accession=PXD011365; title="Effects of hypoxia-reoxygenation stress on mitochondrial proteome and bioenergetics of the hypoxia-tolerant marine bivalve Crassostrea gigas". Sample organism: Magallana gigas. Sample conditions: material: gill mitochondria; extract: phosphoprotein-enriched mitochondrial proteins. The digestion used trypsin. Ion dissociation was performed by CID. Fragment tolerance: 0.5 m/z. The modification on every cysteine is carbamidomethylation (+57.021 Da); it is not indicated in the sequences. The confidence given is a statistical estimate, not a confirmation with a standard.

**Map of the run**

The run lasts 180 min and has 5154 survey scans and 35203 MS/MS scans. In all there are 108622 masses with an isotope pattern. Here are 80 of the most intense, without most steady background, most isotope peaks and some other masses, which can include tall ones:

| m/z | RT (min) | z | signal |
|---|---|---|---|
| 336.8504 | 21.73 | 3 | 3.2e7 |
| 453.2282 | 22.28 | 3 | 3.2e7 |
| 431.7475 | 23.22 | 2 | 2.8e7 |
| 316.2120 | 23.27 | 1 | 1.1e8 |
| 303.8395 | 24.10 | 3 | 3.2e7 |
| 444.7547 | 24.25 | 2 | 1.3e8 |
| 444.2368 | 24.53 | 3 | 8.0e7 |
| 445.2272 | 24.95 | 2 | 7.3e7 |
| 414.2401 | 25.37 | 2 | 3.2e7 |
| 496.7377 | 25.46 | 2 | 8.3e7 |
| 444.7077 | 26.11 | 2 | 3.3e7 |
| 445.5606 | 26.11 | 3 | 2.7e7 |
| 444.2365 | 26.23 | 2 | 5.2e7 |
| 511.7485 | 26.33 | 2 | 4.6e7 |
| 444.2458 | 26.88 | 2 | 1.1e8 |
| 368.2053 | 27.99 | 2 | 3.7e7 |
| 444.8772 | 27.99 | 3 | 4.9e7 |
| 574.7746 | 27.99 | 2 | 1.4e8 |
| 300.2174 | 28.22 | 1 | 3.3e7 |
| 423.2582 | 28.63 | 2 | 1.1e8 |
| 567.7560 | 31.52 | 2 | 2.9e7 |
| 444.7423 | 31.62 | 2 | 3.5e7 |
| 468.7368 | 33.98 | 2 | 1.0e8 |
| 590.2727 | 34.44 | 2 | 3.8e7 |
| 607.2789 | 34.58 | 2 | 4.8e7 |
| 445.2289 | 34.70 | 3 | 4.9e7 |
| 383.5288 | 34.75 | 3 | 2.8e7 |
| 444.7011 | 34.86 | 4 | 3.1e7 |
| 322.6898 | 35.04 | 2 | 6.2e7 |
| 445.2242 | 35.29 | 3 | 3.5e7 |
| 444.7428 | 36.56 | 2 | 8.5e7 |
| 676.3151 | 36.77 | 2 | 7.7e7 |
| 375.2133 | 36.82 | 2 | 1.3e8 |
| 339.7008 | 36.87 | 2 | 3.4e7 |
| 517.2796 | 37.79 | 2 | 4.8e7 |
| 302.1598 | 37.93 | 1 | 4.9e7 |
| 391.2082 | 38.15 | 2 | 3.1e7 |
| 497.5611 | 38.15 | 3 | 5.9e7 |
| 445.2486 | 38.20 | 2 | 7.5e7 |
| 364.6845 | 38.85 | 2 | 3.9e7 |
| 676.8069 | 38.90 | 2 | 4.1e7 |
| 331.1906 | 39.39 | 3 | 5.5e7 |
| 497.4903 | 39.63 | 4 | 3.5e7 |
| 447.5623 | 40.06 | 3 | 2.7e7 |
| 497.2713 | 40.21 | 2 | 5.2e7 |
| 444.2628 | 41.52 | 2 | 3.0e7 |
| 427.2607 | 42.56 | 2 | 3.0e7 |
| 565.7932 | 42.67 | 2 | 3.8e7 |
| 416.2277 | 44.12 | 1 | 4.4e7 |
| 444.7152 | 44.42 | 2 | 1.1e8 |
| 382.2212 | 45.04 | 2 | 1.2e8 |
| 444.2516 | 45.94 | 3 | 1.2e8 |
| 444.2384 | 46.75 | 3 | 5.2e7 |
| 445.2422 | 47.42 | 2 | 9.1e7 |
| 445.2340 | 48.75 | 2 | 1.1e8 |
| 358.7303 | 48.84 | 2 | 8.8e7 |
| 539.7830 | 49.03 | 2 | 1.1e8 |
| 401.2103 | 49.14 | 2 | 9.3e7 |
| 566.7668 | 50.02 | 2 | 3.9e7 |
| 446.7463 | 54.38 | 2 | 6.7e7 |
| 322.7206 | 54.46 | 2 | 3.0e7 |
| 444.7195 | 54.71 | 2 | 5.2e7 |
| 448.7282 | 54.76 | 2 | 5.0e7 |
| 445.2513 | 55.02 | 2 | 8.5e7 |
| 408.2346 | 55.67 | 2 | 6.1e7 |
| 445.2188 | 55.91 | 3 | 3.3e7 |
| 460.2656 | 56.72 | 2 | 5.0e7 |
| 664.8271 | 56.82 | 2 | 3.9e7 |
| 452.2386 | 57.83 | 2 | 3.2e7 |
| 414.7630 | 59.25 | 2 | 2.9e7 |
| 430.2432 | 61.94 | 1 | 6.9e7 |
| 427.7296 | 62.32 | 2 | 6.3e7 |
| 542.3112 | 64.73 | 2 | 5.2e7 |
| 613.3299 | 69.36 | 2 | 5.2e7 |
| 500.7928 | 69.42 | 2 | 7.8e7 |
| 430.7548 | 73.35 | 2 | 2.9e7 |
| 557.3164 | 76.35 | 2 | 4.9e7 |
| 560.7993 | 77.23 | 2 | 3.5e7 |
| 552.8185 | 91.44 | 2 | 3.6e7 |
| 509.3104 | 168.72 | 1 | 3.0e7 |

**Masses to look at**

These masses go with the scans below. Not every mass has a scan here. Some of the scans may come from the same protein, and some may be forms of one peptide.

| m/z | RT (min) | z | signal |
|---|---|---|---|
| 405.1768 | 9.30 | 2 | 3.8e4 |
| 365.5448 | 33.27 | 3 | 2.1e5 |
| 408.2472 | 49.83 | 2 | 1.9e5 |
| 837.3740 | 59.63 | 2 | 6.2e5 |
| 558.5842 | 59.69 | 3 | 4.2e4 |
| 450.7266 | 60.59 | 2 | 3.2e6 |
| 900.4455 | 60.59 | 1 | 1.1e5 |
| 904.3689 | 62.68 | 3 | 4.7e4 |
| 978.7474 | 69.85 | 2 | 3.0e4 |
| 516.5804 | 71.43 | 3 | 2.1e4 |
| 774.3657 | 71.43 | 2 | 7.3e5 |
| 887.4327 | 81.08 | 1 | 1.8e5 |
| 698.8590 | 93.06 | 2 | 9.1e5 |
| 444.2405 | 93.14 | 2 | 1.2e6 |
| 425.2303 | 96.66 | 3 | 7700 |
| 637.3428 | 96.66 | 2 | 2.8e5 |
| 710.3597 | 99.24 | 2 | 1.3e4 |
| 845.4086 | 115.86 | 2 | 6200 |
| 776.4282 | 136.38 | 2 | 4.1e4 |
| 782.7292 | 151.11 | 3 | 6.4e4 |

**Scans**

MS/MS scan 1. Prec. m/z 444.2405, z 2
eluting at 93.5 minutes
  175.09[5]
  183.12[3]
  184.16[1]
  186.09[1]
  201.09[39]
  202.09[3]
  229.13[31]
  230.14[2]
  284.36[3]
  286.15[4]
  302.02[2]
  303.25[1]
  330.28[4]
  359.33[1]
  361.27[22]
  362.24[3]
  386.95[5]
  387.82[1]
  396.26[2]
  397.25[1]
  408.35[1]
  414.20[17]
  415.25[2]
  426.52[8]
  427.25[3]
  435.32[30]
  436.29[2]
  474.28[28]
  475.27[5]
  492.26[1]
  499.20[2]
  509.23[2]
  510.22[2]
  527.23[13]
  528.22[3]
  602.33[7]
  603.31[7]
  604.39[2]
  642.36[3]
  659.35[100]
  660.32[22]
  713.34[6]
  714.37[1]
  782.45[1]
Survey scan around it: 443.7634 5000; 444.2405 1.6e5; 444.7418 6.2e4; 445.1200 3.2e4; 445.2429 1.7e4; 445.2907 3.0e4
Best candidate: DLGQIWR (confidence 99%)
Protein: Succinate-semialdehyde dehydrogenase, mitochondrial (CGI_10008392, K1PV02, Magallana gigas)
Assignments: 175.09 is y(1) | 201.09 is a(2) | 229.13 is b(2) | 286.15 is b(3) | 330.28 is y(5)++ | 361.27 is y(2) | 362.24 is y(2) M+1 | 386.95 is y(6)++ | 396.26 is b(4)-H2O | 414.20 is b(4) | 415.25 is b(4) M+1 | 435.32 is p-H2O++ | 474.28 is y(3) | 475.27 is y(3) M+1 | 527.23 is b(5) | 528.22 is b(5) M+1 | 602.33 is y(4) | 642.36 is y(5)-NH3 | 659.35 is y(5) | 660.32 is y(5) M+1 | 713.34 is b(6) | 714.37 is b(6) M+1

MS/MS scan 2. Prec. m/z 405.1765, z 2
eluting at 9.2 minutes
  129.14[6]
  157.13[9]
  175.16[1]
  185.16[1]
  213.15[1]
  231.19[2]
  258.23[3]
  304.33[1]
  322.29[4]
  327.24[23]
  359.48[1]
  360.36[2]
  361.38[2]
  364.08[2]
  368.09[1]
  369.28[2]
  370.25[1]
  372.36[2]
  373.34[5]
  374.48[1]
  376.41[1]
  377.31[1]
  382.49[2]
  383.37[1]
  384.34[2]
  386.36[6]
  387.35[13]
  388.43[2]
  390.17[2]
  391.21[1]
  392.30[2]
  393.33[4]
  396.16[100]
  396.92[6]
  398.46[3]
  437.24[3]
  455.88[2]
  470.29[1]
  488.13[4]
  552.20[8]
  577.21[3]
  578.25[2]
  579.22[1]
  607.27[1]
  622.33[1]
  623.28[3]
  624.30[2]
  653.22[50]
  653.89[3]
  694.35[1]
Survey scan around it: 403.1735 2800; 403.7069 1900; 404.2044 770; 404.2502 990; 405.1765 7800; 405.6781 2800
Best candidate: GVTDDM[+15.9949]R (confidence 99%)
Protein: Succinate-semialdehyde dehydrogenase, mitochondrial (CGI_10008392, K1PV02, Magallana gigas)
Assignments: 129.14 is a(2) | 157.13 is b(2) | 258.23 is b(3) | 322.29 is y(2) | 327.24 is y(5)++ | 373.34 is b(4) | 374.48 is b(4) M+1 | 396.16 is p-H2O++ | 437.24 is y(3) | 488.13 is b(5) | 552.20 is y(4) | 653.22 is y(5)

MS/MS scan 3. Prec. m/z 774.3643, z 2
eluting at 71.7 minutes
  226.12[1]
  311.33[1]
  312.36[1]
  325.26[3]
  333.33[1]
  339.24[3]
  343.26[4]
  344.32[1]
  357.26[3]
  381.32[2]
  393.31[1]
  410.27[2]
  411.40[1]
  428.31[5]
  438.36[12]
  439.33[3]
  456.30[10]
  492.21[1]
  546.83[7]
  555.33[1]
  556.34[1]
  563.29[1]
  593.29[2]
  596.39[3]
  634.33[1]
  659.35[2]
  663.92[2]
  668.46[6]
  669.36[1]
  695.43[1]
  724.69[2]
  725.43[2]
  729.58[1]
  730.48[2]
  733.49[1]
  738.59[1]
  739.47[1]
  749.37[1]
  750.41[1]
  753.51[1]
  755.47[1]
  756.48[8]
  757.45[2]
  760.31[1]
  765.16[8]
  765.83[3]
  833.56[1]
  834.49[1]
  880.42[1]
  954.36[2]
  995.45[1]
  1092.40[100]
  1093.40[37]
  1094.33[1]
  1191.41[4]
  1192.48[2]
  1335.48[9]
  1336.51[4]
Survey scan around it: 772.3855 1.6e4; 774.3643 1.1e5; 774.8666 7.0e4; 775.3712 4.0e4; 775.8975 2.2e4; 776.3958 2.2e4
Best candidate: VIGSVPDMDAADTEK (confidence 99%)
Protein: Succinate-semialdehyde dehydrogenase, mitochondrial (CGI_10008392, K1PV02, Magallana gigas)
Assignments: 339.24 is b(4)-H2O | 357.26 is b(4) | 428.31 is a(5) | 438.36 is b(5)-H2O | 439.33 is b(5)-H2O M+1 | 456.30 is b(5) | 546.83 is y(10)++ | 596.39 is y(11)++ | 724.69 is y(14)++ | 765.16 is p-H2O++ | 1092.40 is y(10) | 1093.40 is y(10) M+1 | 1191.41 is y(11) | 1192.48 is y(11) M+1 | 1335.48 is y(13) | 1336.51 is y(13) M+1

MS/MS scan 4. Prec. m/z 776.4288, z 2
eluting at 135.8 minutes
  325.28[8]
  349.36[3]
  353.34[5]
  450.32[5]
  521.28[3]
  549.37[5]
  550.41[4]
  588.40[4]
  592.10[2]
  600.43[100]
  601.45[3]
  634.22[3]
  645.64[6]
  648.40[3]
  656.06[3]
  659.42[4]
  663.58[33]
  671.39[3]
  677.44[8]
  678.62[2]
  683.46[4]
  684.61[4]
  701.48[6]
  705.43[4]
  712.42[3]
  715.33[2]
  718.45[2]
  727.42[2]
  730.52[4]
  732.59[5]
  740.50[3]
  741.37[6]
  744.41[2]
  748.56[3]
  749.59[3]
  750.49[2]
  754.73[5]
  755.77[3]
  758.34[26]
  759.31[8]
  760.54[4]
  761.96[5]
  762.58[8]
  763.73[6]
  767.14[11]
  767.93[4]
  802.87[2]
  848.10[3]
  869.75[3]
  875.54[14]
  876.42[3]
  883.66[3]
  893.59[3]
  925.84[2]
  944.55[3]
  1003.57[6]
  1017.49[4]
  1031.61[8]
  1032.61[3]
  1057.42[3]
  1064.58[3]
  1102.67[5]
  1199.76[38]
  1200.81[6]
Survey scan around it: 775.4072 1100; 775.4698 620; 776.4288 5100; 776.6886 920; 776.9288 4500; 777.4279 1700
Best candidate: [-17.0265]-QAGIPAGVLNVVTSSR (confidence 99%)
Protein: Succinate-semialdehyde dehydrogenase, mitochondrial (CGI_10008392, K1PV02, Magallana gigas)
Assignments: 325.28 is a(4) | 349.36 is y(3) | 353.34 is b(4) | 521.28 is b(6) | 549.37 is y(5) | 600.43 is y(12)++ | 648.40 is y(6) | 659.42 is b(8)-H2O | 677.44 is b(8) | 678.62 is b(8) M+1 | 762.58 is y(7) | 767.14 is p-H2O++ | 875.54 is y(8) | 876.42 is y(8) M+1 | 1003.57 is b(11) | 1031.61 is y(10) | 1032.61 is y(10) M+1 | 1199.76 is y(12) | 1200.81 is y(12) M+1

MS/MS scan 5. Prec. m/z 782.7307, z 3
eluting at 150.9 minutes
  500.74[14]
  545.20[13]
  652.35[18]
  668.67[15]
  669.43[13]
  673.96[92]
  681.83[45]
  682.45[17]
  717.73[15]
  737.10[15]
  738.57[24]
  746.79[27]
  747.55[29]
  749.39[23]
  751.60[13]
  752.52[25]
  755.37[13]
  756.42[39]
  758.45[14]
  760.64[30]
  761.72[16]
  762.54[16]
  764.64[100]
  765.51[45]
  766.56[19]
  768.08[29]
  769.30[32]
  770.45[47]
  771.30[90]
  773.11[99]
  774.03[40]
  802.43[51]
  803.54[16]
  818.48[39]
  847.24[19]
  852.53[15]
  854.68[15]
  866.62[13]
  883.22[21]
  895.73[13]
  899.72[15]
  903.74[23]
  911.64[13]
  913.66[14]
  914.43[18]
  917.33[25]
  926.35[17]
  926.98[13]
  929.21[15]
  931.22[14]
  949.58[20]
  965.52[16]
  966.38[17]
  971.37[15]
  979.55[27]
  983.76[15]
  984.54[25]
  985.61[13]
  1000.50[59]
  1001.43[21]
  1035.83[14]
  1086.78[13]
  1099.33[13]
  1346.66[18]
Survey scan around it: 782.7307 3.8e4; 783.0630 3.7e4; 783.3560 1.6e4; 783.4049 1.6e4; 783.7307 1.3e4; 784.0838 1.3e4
Best candidate: QPIGVSGM[+15.9949]ITPWNFPNAMITR (confidence 75%) or QPIGVSGMITPWNFPNAM[+15.9949]ITR (confidence 15%)
Protein: Succinate-semialdehyde dehydrogenase, mitochondrial (CGI_10008392, K1PV02, Magallana gigas)
Assignments (first sequence): 500.74 is b(10)++ | 673.96 is y(11)++ | 773.11 is b(14)++ | 802.43 is y(7) | 803.54 is y(7) M+1 | 854.68 is y(14)++ | 883.22 is y(15)++ | 926.35 is y(16)++ | 949.58 is y(8) | 979.55 is b(18)++ | 1000.50 is b(10) | 1001.43 is b(10) M+1 | 1086.78 is b(20)++ | 1346.66 is y(11)

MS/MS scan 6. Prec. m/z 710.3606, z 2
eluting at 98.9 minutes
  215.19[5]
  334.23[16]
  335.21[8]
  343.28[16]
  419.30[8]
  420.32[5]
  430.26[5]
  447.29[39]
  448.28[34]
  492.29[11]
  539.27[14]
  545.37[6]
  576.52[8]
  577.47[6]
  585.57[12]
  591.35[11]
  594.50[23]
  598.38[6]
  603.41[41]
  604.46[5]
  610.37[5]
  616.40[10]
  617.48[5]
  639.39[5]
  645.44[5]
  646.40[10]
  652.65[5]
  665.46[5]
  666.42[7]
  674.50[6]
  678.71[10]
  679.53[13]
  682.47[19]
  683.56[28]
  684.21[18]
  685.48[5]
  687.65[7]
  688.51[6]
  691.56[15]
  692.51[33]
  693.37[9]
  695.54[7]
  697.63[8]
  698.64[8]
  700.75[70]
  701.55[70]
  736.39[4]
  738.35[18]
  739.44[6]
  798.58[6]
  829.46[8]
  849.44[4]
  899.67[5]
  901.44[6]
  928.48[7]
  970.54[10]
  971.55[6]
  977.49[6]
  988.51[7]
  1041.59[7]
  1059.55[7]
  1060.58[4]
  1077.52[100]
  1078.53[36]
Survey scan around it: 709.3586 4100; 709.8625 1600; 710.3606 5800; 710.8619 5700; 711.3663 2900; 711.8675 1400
Best candidate: DVQPELFVDTTR (confidence 99%)
Protein: Endoplasmic reticulum-Golgi intermediate compartment protein 3 (CGI_10014031, K1Q457, Magallana gigas)
Assignments: 215.19 is b(2) | 343.28 is b(3) | 492.29 is y(4) | 539.27 is y(9)++ | 591.35 is y(5) | 594.50 is y(10)-H2O++ | 603.41 is y(10)++ | 665.46 is b(6)-NH3 | 682.47 is b(6) | 701.55 is p-H2O++ | 738.35 is y(6) | 739.44 is y(6) M+1 | 829.46 is b(7) | 928.48 is b(8) | 1059.55 is y(9)-H2O | 1077.52 is y(9) | 1078.53 is y(9) M+1

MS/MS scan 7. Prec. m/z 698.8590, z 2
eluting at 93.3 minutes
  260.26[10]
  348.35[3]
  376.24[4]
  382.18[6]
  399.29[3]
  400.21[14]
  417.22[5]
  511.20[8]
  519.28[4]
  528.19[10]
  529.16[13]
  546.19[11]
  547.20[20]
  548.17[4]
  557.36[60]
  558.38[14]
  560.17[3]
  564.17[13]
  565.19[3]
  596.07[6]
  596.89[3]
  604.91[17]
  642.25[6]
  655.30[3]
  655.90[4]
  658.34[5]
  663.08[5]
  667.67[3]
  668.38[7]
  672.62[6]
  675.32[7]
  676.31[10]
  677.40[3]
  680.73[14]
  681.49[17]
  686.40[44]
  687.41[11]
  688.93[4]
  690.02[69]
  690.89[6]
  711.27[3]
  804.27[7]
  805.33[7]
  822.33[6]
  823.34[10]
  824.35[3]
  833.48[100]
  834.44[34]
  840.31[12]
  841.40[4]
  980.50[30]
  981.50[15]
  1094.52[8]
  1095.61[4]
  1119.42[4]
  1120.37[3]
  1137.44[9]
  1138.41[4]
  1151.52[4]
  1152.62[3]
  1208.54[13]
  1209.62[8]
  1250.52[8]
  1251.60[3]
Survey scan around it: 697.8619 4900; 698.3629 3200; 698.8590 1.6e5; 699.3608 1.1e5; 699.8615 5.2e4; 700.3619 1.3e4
Best candidate: STGGNFFEPTVLK (confidence 99%)
Protein: a variant or close relative of Succinate-semialdehyde dehydrogenase, mitochondrial (CGI_10008392, K1PV02, Magallana gigas)
Assignments: 260.26 is y(2) | 400.21 is b(5)-NH3 | 546.19 is b(6)-H2O | 547.20 is b(6)-NH3 | 548.17 is b(6)-NH3 M+1 | 557.36 is y(5) | 558.38 is y(5) M+1 | 564.17 is b(6) | 565.19 is b(6) M+1 | 604.91 is y(11)++ | 655.30 is y(12)++ | 668.38 is y(6)-H2O | 686.40 is y(6) | 687.41 is y(6) M+1 | 690.02 is p-H2O++ | 711.27 is b(7) | 822.33 is b(8)-H2O | 823.34 is b(8)-NH3 | 824.35 is b(8)-NH3 M+1 | 833.48 is y(7) | 834.44 is y(7) M+1 | 840.31 is b(8) | 841.40 is b(8) M+1 | 980.50 is y(8) | 981.50 is y(8) M+1 | 1094.52 is y(9) | 1095.61 is y(9) M+1 | 1119.42 is b(11)-H2O | 1137.44 is b(11) | 1138.41 is b(11) M+1 | 1151.52 is y(10) | 1152.62 is y(10) M+1 | 1208.54 is y(11) | 1209.62 is y(11) M+1 | 1250.52 is b(12) | 1251.60 is b(12) M+1

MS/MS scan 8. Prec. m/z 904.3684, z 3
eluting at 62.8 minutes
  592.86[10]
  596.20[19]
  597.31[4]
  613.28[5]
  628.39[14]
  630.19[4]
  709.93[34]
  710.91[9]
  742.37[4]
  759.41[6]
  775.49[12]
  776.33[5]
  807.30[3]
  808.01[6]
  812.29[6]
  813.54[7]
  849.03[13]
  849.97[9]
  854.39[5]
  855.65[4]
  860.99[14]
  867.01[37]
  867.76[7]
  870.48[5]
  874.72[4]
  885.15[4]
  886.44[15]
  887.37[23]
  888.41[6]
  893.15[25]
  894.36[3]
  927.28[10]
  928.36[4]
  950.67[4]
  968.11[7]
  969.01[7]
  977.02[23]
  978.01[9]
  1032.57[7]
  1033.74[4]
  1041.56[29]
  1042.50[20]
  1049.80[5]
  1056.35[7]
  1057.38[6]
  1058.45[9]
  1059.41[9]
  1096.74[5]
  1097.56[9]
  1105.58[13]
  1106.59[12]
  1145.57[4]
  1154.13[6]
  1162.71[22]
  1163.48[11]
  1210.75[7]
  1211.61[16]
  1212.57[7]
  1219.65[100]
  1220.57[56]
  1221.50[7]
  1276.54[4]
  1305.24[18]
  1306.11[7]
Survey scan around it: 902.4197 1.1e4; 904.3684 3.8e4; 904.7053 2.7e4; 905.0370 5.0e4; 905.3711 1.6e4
Best candidate: LCNNQEQQFMYAKEDTDCCTR (confidence 99%)
Protein: Phospholipid scramblase (A0A8W8LBV4, Magallana gigas)
Assignments: 592.86 is y(9)++ | 596.20 is y(4) | 597.31 is y(4) M+1 | 613.28 is b(5)-NH3 | 628.39 is y(10)++ | 630.19 is b(5) | 709.93 is y(11)++ | 759.41 is b(6) | 775.49 is y(12)++ or y(18)+++ | 812.29 is y(6) | 849.03 is y(13)++ | 867.01 is y(20)+++ | 887.37 is b(7) | 888.41 is b(7) M+1 | 893.15 is b(14)++ | 927.28 is y(7) | 928.36 is y(7) M+1 | 977.02 is y(15)++ | 1041.56 is y(16)++ | 1056.35 is y(8) | 1058.45 is b(17)++ | 1105.58 is y(17)++ | 1162.71 is y(18)++ | 1219.65 is y(19)++

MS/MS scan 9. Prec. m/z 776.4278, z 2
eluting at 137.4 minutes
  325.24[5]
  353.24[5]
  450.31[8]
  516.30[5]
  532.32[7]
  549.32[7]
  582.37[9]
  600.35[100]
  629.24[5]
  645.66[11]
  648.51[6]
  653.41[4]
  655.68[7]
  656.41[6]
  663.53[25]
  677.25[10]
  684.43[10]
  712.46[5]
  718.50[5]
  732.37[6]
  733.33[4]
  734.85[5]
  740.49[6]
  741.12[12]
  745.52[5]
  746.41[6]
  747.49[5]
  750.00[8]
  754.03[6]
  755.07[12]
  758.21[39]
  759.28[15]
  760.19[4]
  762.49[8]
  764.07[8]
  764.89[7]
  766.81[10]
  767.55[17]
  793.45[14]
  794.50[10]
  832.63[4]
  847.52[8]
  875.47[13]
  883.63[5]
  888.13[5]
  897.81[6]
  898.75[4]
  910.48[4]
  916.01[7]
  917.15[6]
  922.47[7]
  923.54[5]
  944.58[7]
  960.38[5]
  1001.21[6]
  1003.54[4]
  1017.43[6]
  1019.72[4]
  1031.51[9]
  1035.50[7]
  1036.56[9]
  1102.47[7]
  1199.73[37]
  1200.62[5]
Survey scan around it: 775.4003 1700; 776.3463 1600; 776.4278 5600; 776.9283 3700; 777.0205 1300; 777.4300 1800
Same precursor as scan 4, but 2 min later. Recurring here: that scan's b(11), y(5), y(6), y(7), y(8), y(10), y(12) and y(12)++.
Best candidate: [-17.0265]-QAGIPAGVLNVVTSSR (confidence 99%)
Protein: Succinate-semialdehyde dehydrogenase, mitochondrial (CGI_10008392, K1PV02, Magallana gigas)
Assignments: 325.24 is a(4) | 353.24 is b(4) | 532.32 is y(5)-NH3 | 549.32 is y(5) | 600.35 is y(12)++ | 648.51 is y(6) | 745.52 is y(7)-NH3 | 762.49 is y(7) | 767.55 is p-H2O++ | 875.47 is y(8) | 1003.54 is b(11) | 1031.51 is y(10) | 1199.73 is y(12) | 1200.62 is y(12) M+1

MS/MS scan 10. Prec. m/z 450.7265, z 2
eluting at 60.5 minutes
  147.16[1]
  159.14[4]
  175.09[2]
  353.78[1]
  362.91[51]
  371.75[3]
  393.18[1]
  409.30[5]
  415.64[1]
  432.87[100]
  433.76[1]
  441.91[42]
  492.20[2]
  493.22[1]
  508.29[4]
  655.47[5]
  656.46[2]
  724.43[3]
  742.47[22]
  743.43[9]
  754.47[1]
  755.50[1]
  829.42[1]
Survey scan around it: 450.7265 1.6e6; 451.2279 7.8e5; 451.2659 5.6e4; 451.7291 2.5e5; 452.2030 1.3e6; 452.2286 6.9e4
Best candidate: ASSFVFDK (confidence 99%)
Protein: Succinate-semialdehyde dehydrogenase, mitochondrial (CGI_10008392, K1PV02, Magallana gigas)
Assignments: 147.16 is y(1) | 159.14 is b(2) | 362.91 is y(6)-H2O++ | 371.75 is y(6)++ | 409.30 is y(3) | 441.91 is p-H2O++ | 492.20 is b(5) | 508.29 is y(4) | 655.47 is y(5) | 656.46 is y(5) M+1 | 724.43 is y(6)-H2O | 742.47 is y(6) | 743.43 is y(6) M+1 | 754.47 is b(7)

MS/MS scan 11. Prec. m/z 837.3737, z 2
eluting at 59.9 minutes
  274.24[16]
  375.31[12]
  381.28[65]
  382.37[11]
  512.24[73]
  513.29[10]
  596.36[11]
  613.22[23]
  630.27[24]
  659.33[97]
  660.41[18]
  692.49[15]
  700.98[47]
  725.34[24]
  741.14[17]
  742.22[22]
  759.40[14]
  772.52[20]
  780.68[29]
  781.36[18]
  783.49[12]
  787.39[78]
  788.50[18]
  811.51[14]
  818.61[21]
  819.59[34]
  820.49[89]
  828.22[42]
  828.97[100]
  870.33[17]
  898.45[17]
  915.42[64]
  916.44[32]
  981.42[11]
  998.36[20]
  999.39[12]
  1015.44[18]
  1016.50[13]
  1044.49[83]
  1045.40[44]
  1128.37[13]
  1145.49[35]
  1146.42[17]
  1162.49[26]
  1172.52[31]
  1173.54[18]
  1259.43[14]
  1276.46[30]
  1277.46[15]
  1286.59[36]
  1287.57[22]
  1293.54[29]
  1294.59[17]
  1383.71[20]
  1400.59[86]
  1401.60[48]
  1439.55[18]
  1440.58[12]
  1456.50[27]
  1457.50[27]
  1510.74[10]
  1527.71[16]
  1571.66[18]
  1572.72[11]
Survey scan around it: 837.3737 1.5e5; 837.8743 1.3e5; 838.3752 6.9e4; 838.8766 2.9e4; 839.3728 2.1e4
Against scan 8, this peptide measures about 1037.35 Da lighter. Shared peaks include scan 8's b(5) and b(6). Moved by the same mass, divided by the ion's charge: scan 8's y(19)++ to 700.98 (y(11)++ here).
Best candidate: LCNNQEQQFMYAK (confidence 99%)
Protein: Phospholipid scramblase (A0A8W8LBV4, Magallana gigas)
Assignments: 274.24 is b(2) | 381.28 is y(3) | 382.37 is y(3) M+1 | 512.24 is y(4) | 513.29 is y(4) M+1 | 613.22 is b(5)-NH3 | 630.27 is b(5) | 659.33 is y(5) | 660.41 is y(5) M+1 | 700.98 is y(11)++ | 742.22 is b(6)-NH3 | 759.40 is b(6) | 787.39 is y(6) | 788.50 is y(6) M+1 | 828.22 is p-H2O++ | 870.33 is b(7)-NH3 | 898.45 is y(7)-NH3 | 915.42 is y(7) | 916.44 is y(7) M+1 | 998.36 is b(8)-NH3 | 999.39 is b(8)-NH3 M+1 | 1015.44 is b(8) | 1016.50 is b(8) M+1 | 1044.49 is y(8) | 1045.40 is y(8) M+1 | 1145.49 is b(9)-NH3 | 1146.42 is b(9)-NH3 M+1 | 1162.49 is b(9) | 1172.52 is y(9) | 1173.54 is y(9) M+1 | 1276.46 is b(10)-NH3 | 1277.46 is b(10)-NH3 M+1 | 1286.59 is y(10) | 1287.57 is y(10) M+1 | 1293.54 is b(10) | 1294.59 is b(10) M+1 | 1400.59 is y(11) | 1401.60 is y(11) M+1 | 1439.55 is b(11)-NH3 | 1440.58 is b(11)-NH3 M+1 | 1456.50 is b(11) | 1457.50 is b(11) M+1 | 1527.71 is b(12)

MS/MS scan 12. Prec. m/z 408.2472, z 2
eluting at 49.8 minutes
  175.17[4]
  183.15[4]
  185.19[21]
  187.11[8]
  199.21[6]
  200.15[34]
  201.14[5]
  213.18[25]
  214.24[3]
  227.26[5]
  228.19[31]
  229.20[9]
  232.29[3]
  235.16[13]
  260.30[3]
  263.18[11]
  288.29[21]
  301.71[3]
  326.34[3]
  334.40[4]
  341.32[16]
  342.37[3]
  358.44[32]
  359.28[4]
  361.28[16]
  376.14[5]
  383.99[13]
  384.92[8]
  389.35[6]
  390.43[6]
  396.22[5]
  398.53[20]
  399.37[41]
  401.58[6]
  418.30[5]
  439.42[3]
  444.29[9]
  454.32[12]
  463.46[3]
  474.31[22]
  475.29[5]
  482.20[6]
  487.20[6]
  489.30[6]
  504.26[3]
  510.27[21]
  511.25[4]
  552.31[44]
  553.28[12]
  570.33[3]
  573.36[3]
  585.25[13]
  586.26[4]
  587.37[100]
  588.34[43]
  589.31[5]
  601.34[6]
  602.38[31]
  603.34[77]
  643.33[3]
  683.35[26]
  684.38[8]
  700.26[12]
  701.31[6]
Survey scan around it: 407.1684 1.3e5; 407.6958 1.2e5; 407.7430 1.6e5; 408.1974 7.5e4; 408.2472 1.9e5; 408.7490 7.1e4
Best candidate: unassigned

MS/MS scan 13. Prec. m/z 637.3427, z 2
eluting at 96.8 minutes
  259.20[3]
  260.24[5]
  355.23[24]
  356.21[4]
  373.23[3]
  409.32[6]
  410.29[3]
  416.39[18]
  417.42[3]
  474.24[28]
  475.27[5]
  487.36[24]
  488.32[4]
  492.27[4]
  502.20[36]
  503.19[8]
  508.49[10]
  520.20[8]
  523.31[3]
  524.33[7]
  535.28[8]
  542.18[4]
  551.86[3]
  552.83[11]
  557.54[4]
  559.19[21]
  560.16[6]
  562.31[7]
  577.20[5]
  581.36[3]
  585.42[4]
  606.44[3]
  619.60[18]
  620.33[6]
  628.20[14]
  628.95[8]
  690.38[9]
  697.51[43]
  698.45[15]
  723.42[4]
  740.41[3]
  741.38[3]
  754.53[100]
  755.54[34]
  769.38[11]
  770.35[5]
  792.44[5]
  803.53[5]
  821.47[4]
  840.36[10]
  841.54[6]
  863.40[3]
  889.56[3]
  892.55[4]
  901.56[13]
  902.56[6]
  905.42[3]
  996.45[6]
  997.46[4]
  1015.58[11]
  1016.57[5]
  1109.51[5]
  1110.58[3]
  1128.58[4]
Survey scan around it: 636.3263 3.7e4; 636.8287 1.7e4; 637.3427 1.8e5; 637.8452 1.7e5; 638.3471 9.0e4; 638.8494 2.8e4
Best candidate: EENFGPIAGVIK (confidence 99%)
Protein: Succinate-semialdehyde dehydrogenase, mitochondrial (CGI_10008392, K1PV02, Magallana gigas)
Assignments: 259.20 is b(2) | 260.24 is y(2) | 355.23 is b(3)-H2O | 373.23 is b(3) | 416.39 is y(4) | 417.42 is y(4) M+1 | 487.36 is y(5) | 488.32 is y(5) M+1 | 492.27 is a(4) | 502.20 is b(4)-H2O | 508.49 is y(10)++ | 520.20 is b(4) | 559.19 is b(5)-H2O | 577.20 is b(5) | 628.20 is p-H2O++ | 697.51 is y(7) | 698.45 is y(7) M+1 | 754.53 is y(8) | 755.54 is y(8) M+1 | 769.38 is b(7)-H2O | 840.36 is b(8)-H2O | 901.56 is y(9) | 902.56 is y(9) M+1 | 996.45 is b(10)-H2O | 1015.58 is y(10) | 1016.57 is y(10) M+1 | 1109.51 is b(11)-H2O

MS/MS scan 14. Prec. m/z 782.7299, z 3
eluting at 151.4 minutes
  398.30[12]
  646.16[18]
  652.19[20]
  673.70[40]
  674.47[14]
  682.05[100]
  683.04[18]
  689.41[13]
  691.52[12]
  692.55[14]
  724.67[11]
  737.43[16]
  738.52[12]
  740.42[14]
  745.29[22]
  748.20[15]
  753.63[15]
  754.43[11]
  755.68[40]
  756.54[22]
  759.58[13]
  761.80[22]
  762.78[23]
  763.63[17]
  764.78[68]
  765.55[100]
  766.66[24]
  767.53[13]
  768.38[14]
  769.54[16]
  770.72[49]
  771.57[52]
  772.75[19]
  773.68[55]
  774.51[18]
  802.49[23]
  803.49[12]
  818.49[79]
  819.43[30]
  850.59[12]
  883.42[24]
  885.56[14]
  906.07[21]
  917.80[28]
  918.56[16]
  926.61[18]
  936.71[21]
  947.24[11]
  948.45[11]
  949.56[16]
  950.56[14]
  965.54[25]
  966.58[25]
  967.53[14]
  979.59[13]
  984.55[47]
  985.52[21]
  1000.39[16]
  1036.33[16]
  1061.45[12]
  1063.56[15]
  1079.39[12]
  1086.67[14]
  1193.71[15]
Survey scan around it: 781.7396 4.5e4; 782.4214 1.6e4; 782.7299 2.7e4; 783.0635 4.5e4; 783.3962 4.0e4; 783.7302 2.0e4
Best candidate: QPIGVSGMITPWNFPNAM[+15.9949]ITR (confidence 90%)
Protein: Succinate-semialdehyde dehydrogenase, mitochondrial (CGI_10008392, K1PV02, Magallana gigas)
Assignments: 682.05 is y(11)++ | 691.52 is b(13)++ | 764.78 is b(14)++ | 818.49 is y(7) | 819.43 is y(7) M+1 | 883.42 is b(9) or y(15)++ | 906.07 is b(17)++ | 926.61 is y(16)++ | 965.54 is y(8) | 979.59 is b(18)++ | 984.55 is b(10) | 985.52 is b(10) M+1 | 1036.33 is b(19)++ | 1063.56 is b(11)-H2O | 1086.67 is b(20)++

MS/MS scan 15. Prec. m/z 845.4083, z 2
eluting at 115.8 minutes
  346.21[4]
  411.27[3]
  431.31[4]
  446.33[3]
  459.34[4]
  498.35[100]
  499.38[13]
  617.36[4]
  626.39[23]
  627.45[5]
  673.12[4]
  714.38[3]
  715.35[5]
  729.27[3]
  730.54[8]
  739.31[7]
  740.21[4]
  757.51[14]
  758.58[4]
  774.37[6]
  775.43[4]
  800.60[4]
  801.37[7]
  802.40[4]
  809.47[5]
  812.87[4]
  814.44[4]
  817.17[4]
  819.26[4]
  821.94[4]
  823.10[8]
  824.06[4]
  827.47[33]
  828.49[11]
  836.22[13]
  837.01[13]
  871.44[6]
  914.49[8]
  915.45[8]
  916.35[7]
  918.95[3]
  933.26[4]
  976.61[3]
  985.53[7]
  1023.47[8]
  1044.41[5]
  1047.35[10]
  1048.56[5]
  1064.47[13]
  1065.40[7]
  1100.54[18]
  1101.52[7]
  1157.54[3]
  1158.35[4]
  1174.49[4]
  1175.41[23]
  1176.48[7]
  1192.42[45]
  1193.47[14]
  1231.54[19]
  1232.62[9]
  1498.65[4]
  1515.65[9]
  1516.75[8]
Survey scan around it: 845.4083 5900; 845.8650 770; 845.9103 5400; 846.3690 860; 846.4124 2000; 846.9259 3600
Best candidate: VMDIMDNNMQPLIR (confidence 99%)
Protein: Phospholipid scramblase (A0A8W8LBV4, Magallana gigas)
Assignments: 346.21 is b(3) | 431.31 is a(4) | 459.34 is b(4) | 498.35 is y(4) | 499.38 is y(4) M+1 | 626.39 is y(5) | 627.45 is y(5) M+1 | 730.54 is y(12)++ | 757.51 is y(6) | 758.58 is y(6) M+1 | 801.37 is b(7)-H2O | 819.26 is b(7) | 836.22 is p-H2O++ | 871.44 is y(7) | 915.45 is b(8)-H2O | 933.26 is b(8) | 985.53 is y(8) | 1047.35 is b(9)-NH3 | 1064.47 is b(9) | 1065.40 is b(9) M+1 | 1100.54 is y(9) | 1101.52 is y(9) M+1 | 1174.49 is b(10)-H2O | 1175.41 is b(10)-NH3 | 1176.48 is b(10)-NH3 M+1 | 1192.42 is b(10) | 1193.47 is b(10) M+1 | 1231.54 is y(10) | 1232.62 is y(10) M+1 | 1498.65 is b(13)-NH3 | 1515.65 is b(13) | 1516.75 is b(13) M+1

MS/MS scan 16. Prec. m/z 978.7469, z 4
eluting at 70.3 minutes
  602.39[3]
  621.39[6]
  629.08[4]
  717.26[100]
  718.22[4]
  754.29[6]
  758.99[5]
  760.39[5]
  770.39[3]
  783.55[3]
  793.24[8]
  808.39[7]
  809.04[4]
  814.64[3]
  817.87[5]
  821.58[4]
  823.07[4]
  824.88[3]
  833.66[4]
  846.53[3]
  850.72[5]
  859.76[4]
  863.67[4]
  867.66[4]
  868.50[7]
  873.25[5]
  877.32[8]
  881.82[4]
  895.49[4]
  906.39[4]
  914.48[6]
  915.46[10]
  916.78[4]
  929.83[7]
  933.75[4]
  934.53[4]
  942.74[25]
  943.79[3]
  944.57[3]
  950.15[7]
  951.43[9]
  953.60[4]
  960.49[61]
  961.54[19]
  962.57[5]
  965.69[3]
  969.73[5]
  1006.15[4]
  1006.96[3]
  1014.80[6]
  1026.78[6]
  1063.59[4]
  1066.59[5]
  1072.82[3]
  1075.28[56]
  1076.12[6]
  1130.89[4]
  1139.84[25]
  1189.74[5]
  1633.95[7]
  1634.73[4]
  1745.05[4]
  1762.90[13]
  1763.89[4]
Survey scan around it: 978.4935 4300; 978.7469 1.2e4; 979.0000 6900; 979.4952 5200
Best candidate: unknown

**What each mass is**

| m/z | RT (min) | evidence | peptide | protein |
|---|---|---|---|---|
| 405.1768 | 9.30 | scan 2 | GVTDDM[+15.9949]R | Succinate-semialdehyde dehydrogenase, mitochondrial (K1PV02) |
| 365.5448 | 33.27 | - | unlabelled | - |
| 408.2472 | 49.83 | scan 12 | unlabelled | - |
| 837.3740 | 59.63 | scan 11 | LCNNQEQQFMYAK | Phospholipid scramblase (A0A8W8LBV4) |
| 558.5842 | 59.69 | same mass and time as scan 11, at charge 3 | LCNNQEQQFMYAK | Phospholipid scramblase (A0A8W8LBV4) |
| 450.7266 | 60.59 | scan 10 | ASSFVFDK | Succinate-semialdehyde dehydrogenase, mitochondrial (K1PV02) |
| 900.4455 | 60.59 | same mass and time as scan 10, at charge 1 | ASSFVFDK | Succinate-semialdehyde dehydrogenase, mitochondrial (K1PV02) |
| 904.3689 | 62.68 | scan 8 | LCNNQEQQFMYAKEDTDCCTR | Phospholipid scramblase (A0A8W8LBV4) |
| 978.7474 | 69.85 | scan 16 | unlabelled | - |
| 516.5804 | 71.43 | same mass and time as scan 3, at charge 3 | VIGSVPDMDAADTEK | Succinate-semialdehyde dehydrogenase, mitochondrial (K1PV02) |
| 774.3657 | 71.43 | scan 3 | VIGSVPDMDAADTEK | Succinate-semialdehyde dehydrogenase, mitochondrial (K1PV02) |
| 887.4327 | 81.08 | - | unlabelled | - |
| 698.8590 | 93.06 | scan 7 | STGGNFFEPTVLK | a variant or close relative of Succinate-semialdehyde dehydrogenase, mitochondrial (K1PV02) |
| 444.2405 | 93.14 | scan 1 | DLGQIWR | Succinate-semialdehyde dehydrogenase, mitochondrial (K1PV02) |
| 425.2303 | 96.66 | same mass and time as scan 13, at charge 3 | EENFGPIAGVIK | Succinate-semialdehyde dehydrogenase, mitochondrial (K1PV02) |
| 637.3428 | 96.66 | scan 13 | EENFGPIAGVIK | Succinate-semialdehyde dehydrogenase, mitochondrial (K1PV02) |
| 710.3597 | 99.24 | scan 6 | DVQPELFVDTTR | Endoplasmic reticulum-Golgi intermediate compartment protein 3 (K1Q457) |
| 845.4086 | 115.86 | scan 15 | VMDIMDNNMQPLIR | Phospholipid scramblase (A0A8W8LBV4) |
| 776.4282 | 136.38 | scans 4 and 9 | [-17.0265]-QAGIPAGVLNVVTSSR | Succinate-semialdehyde dehydrogenase, mitochondrial (K1PV02) |
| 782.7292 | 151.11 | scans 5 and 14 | QPIGVSGMITPWNFPNAM[+15.9949]ITR | Succinate-semialdehyde dehydrogenase, mitochondrial (K1PV02) |

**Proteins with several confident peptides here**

- Scans 1, 2, 3, 4, 5, 7, 9, 10, 13 and 14: 8 peptides of Succinate-semialdehyde dehydrogenase, mitochondrial (CGI_10008392, K1PV02, Magallana gigas) or of its close relatives.
- Scans 8, 11 and 15: 3 peptides of Phospholipid scramblase (A0A8W8LBV4, Magallana gigas). These scans cover residues 71-91 and 101-114 of its 250 residues.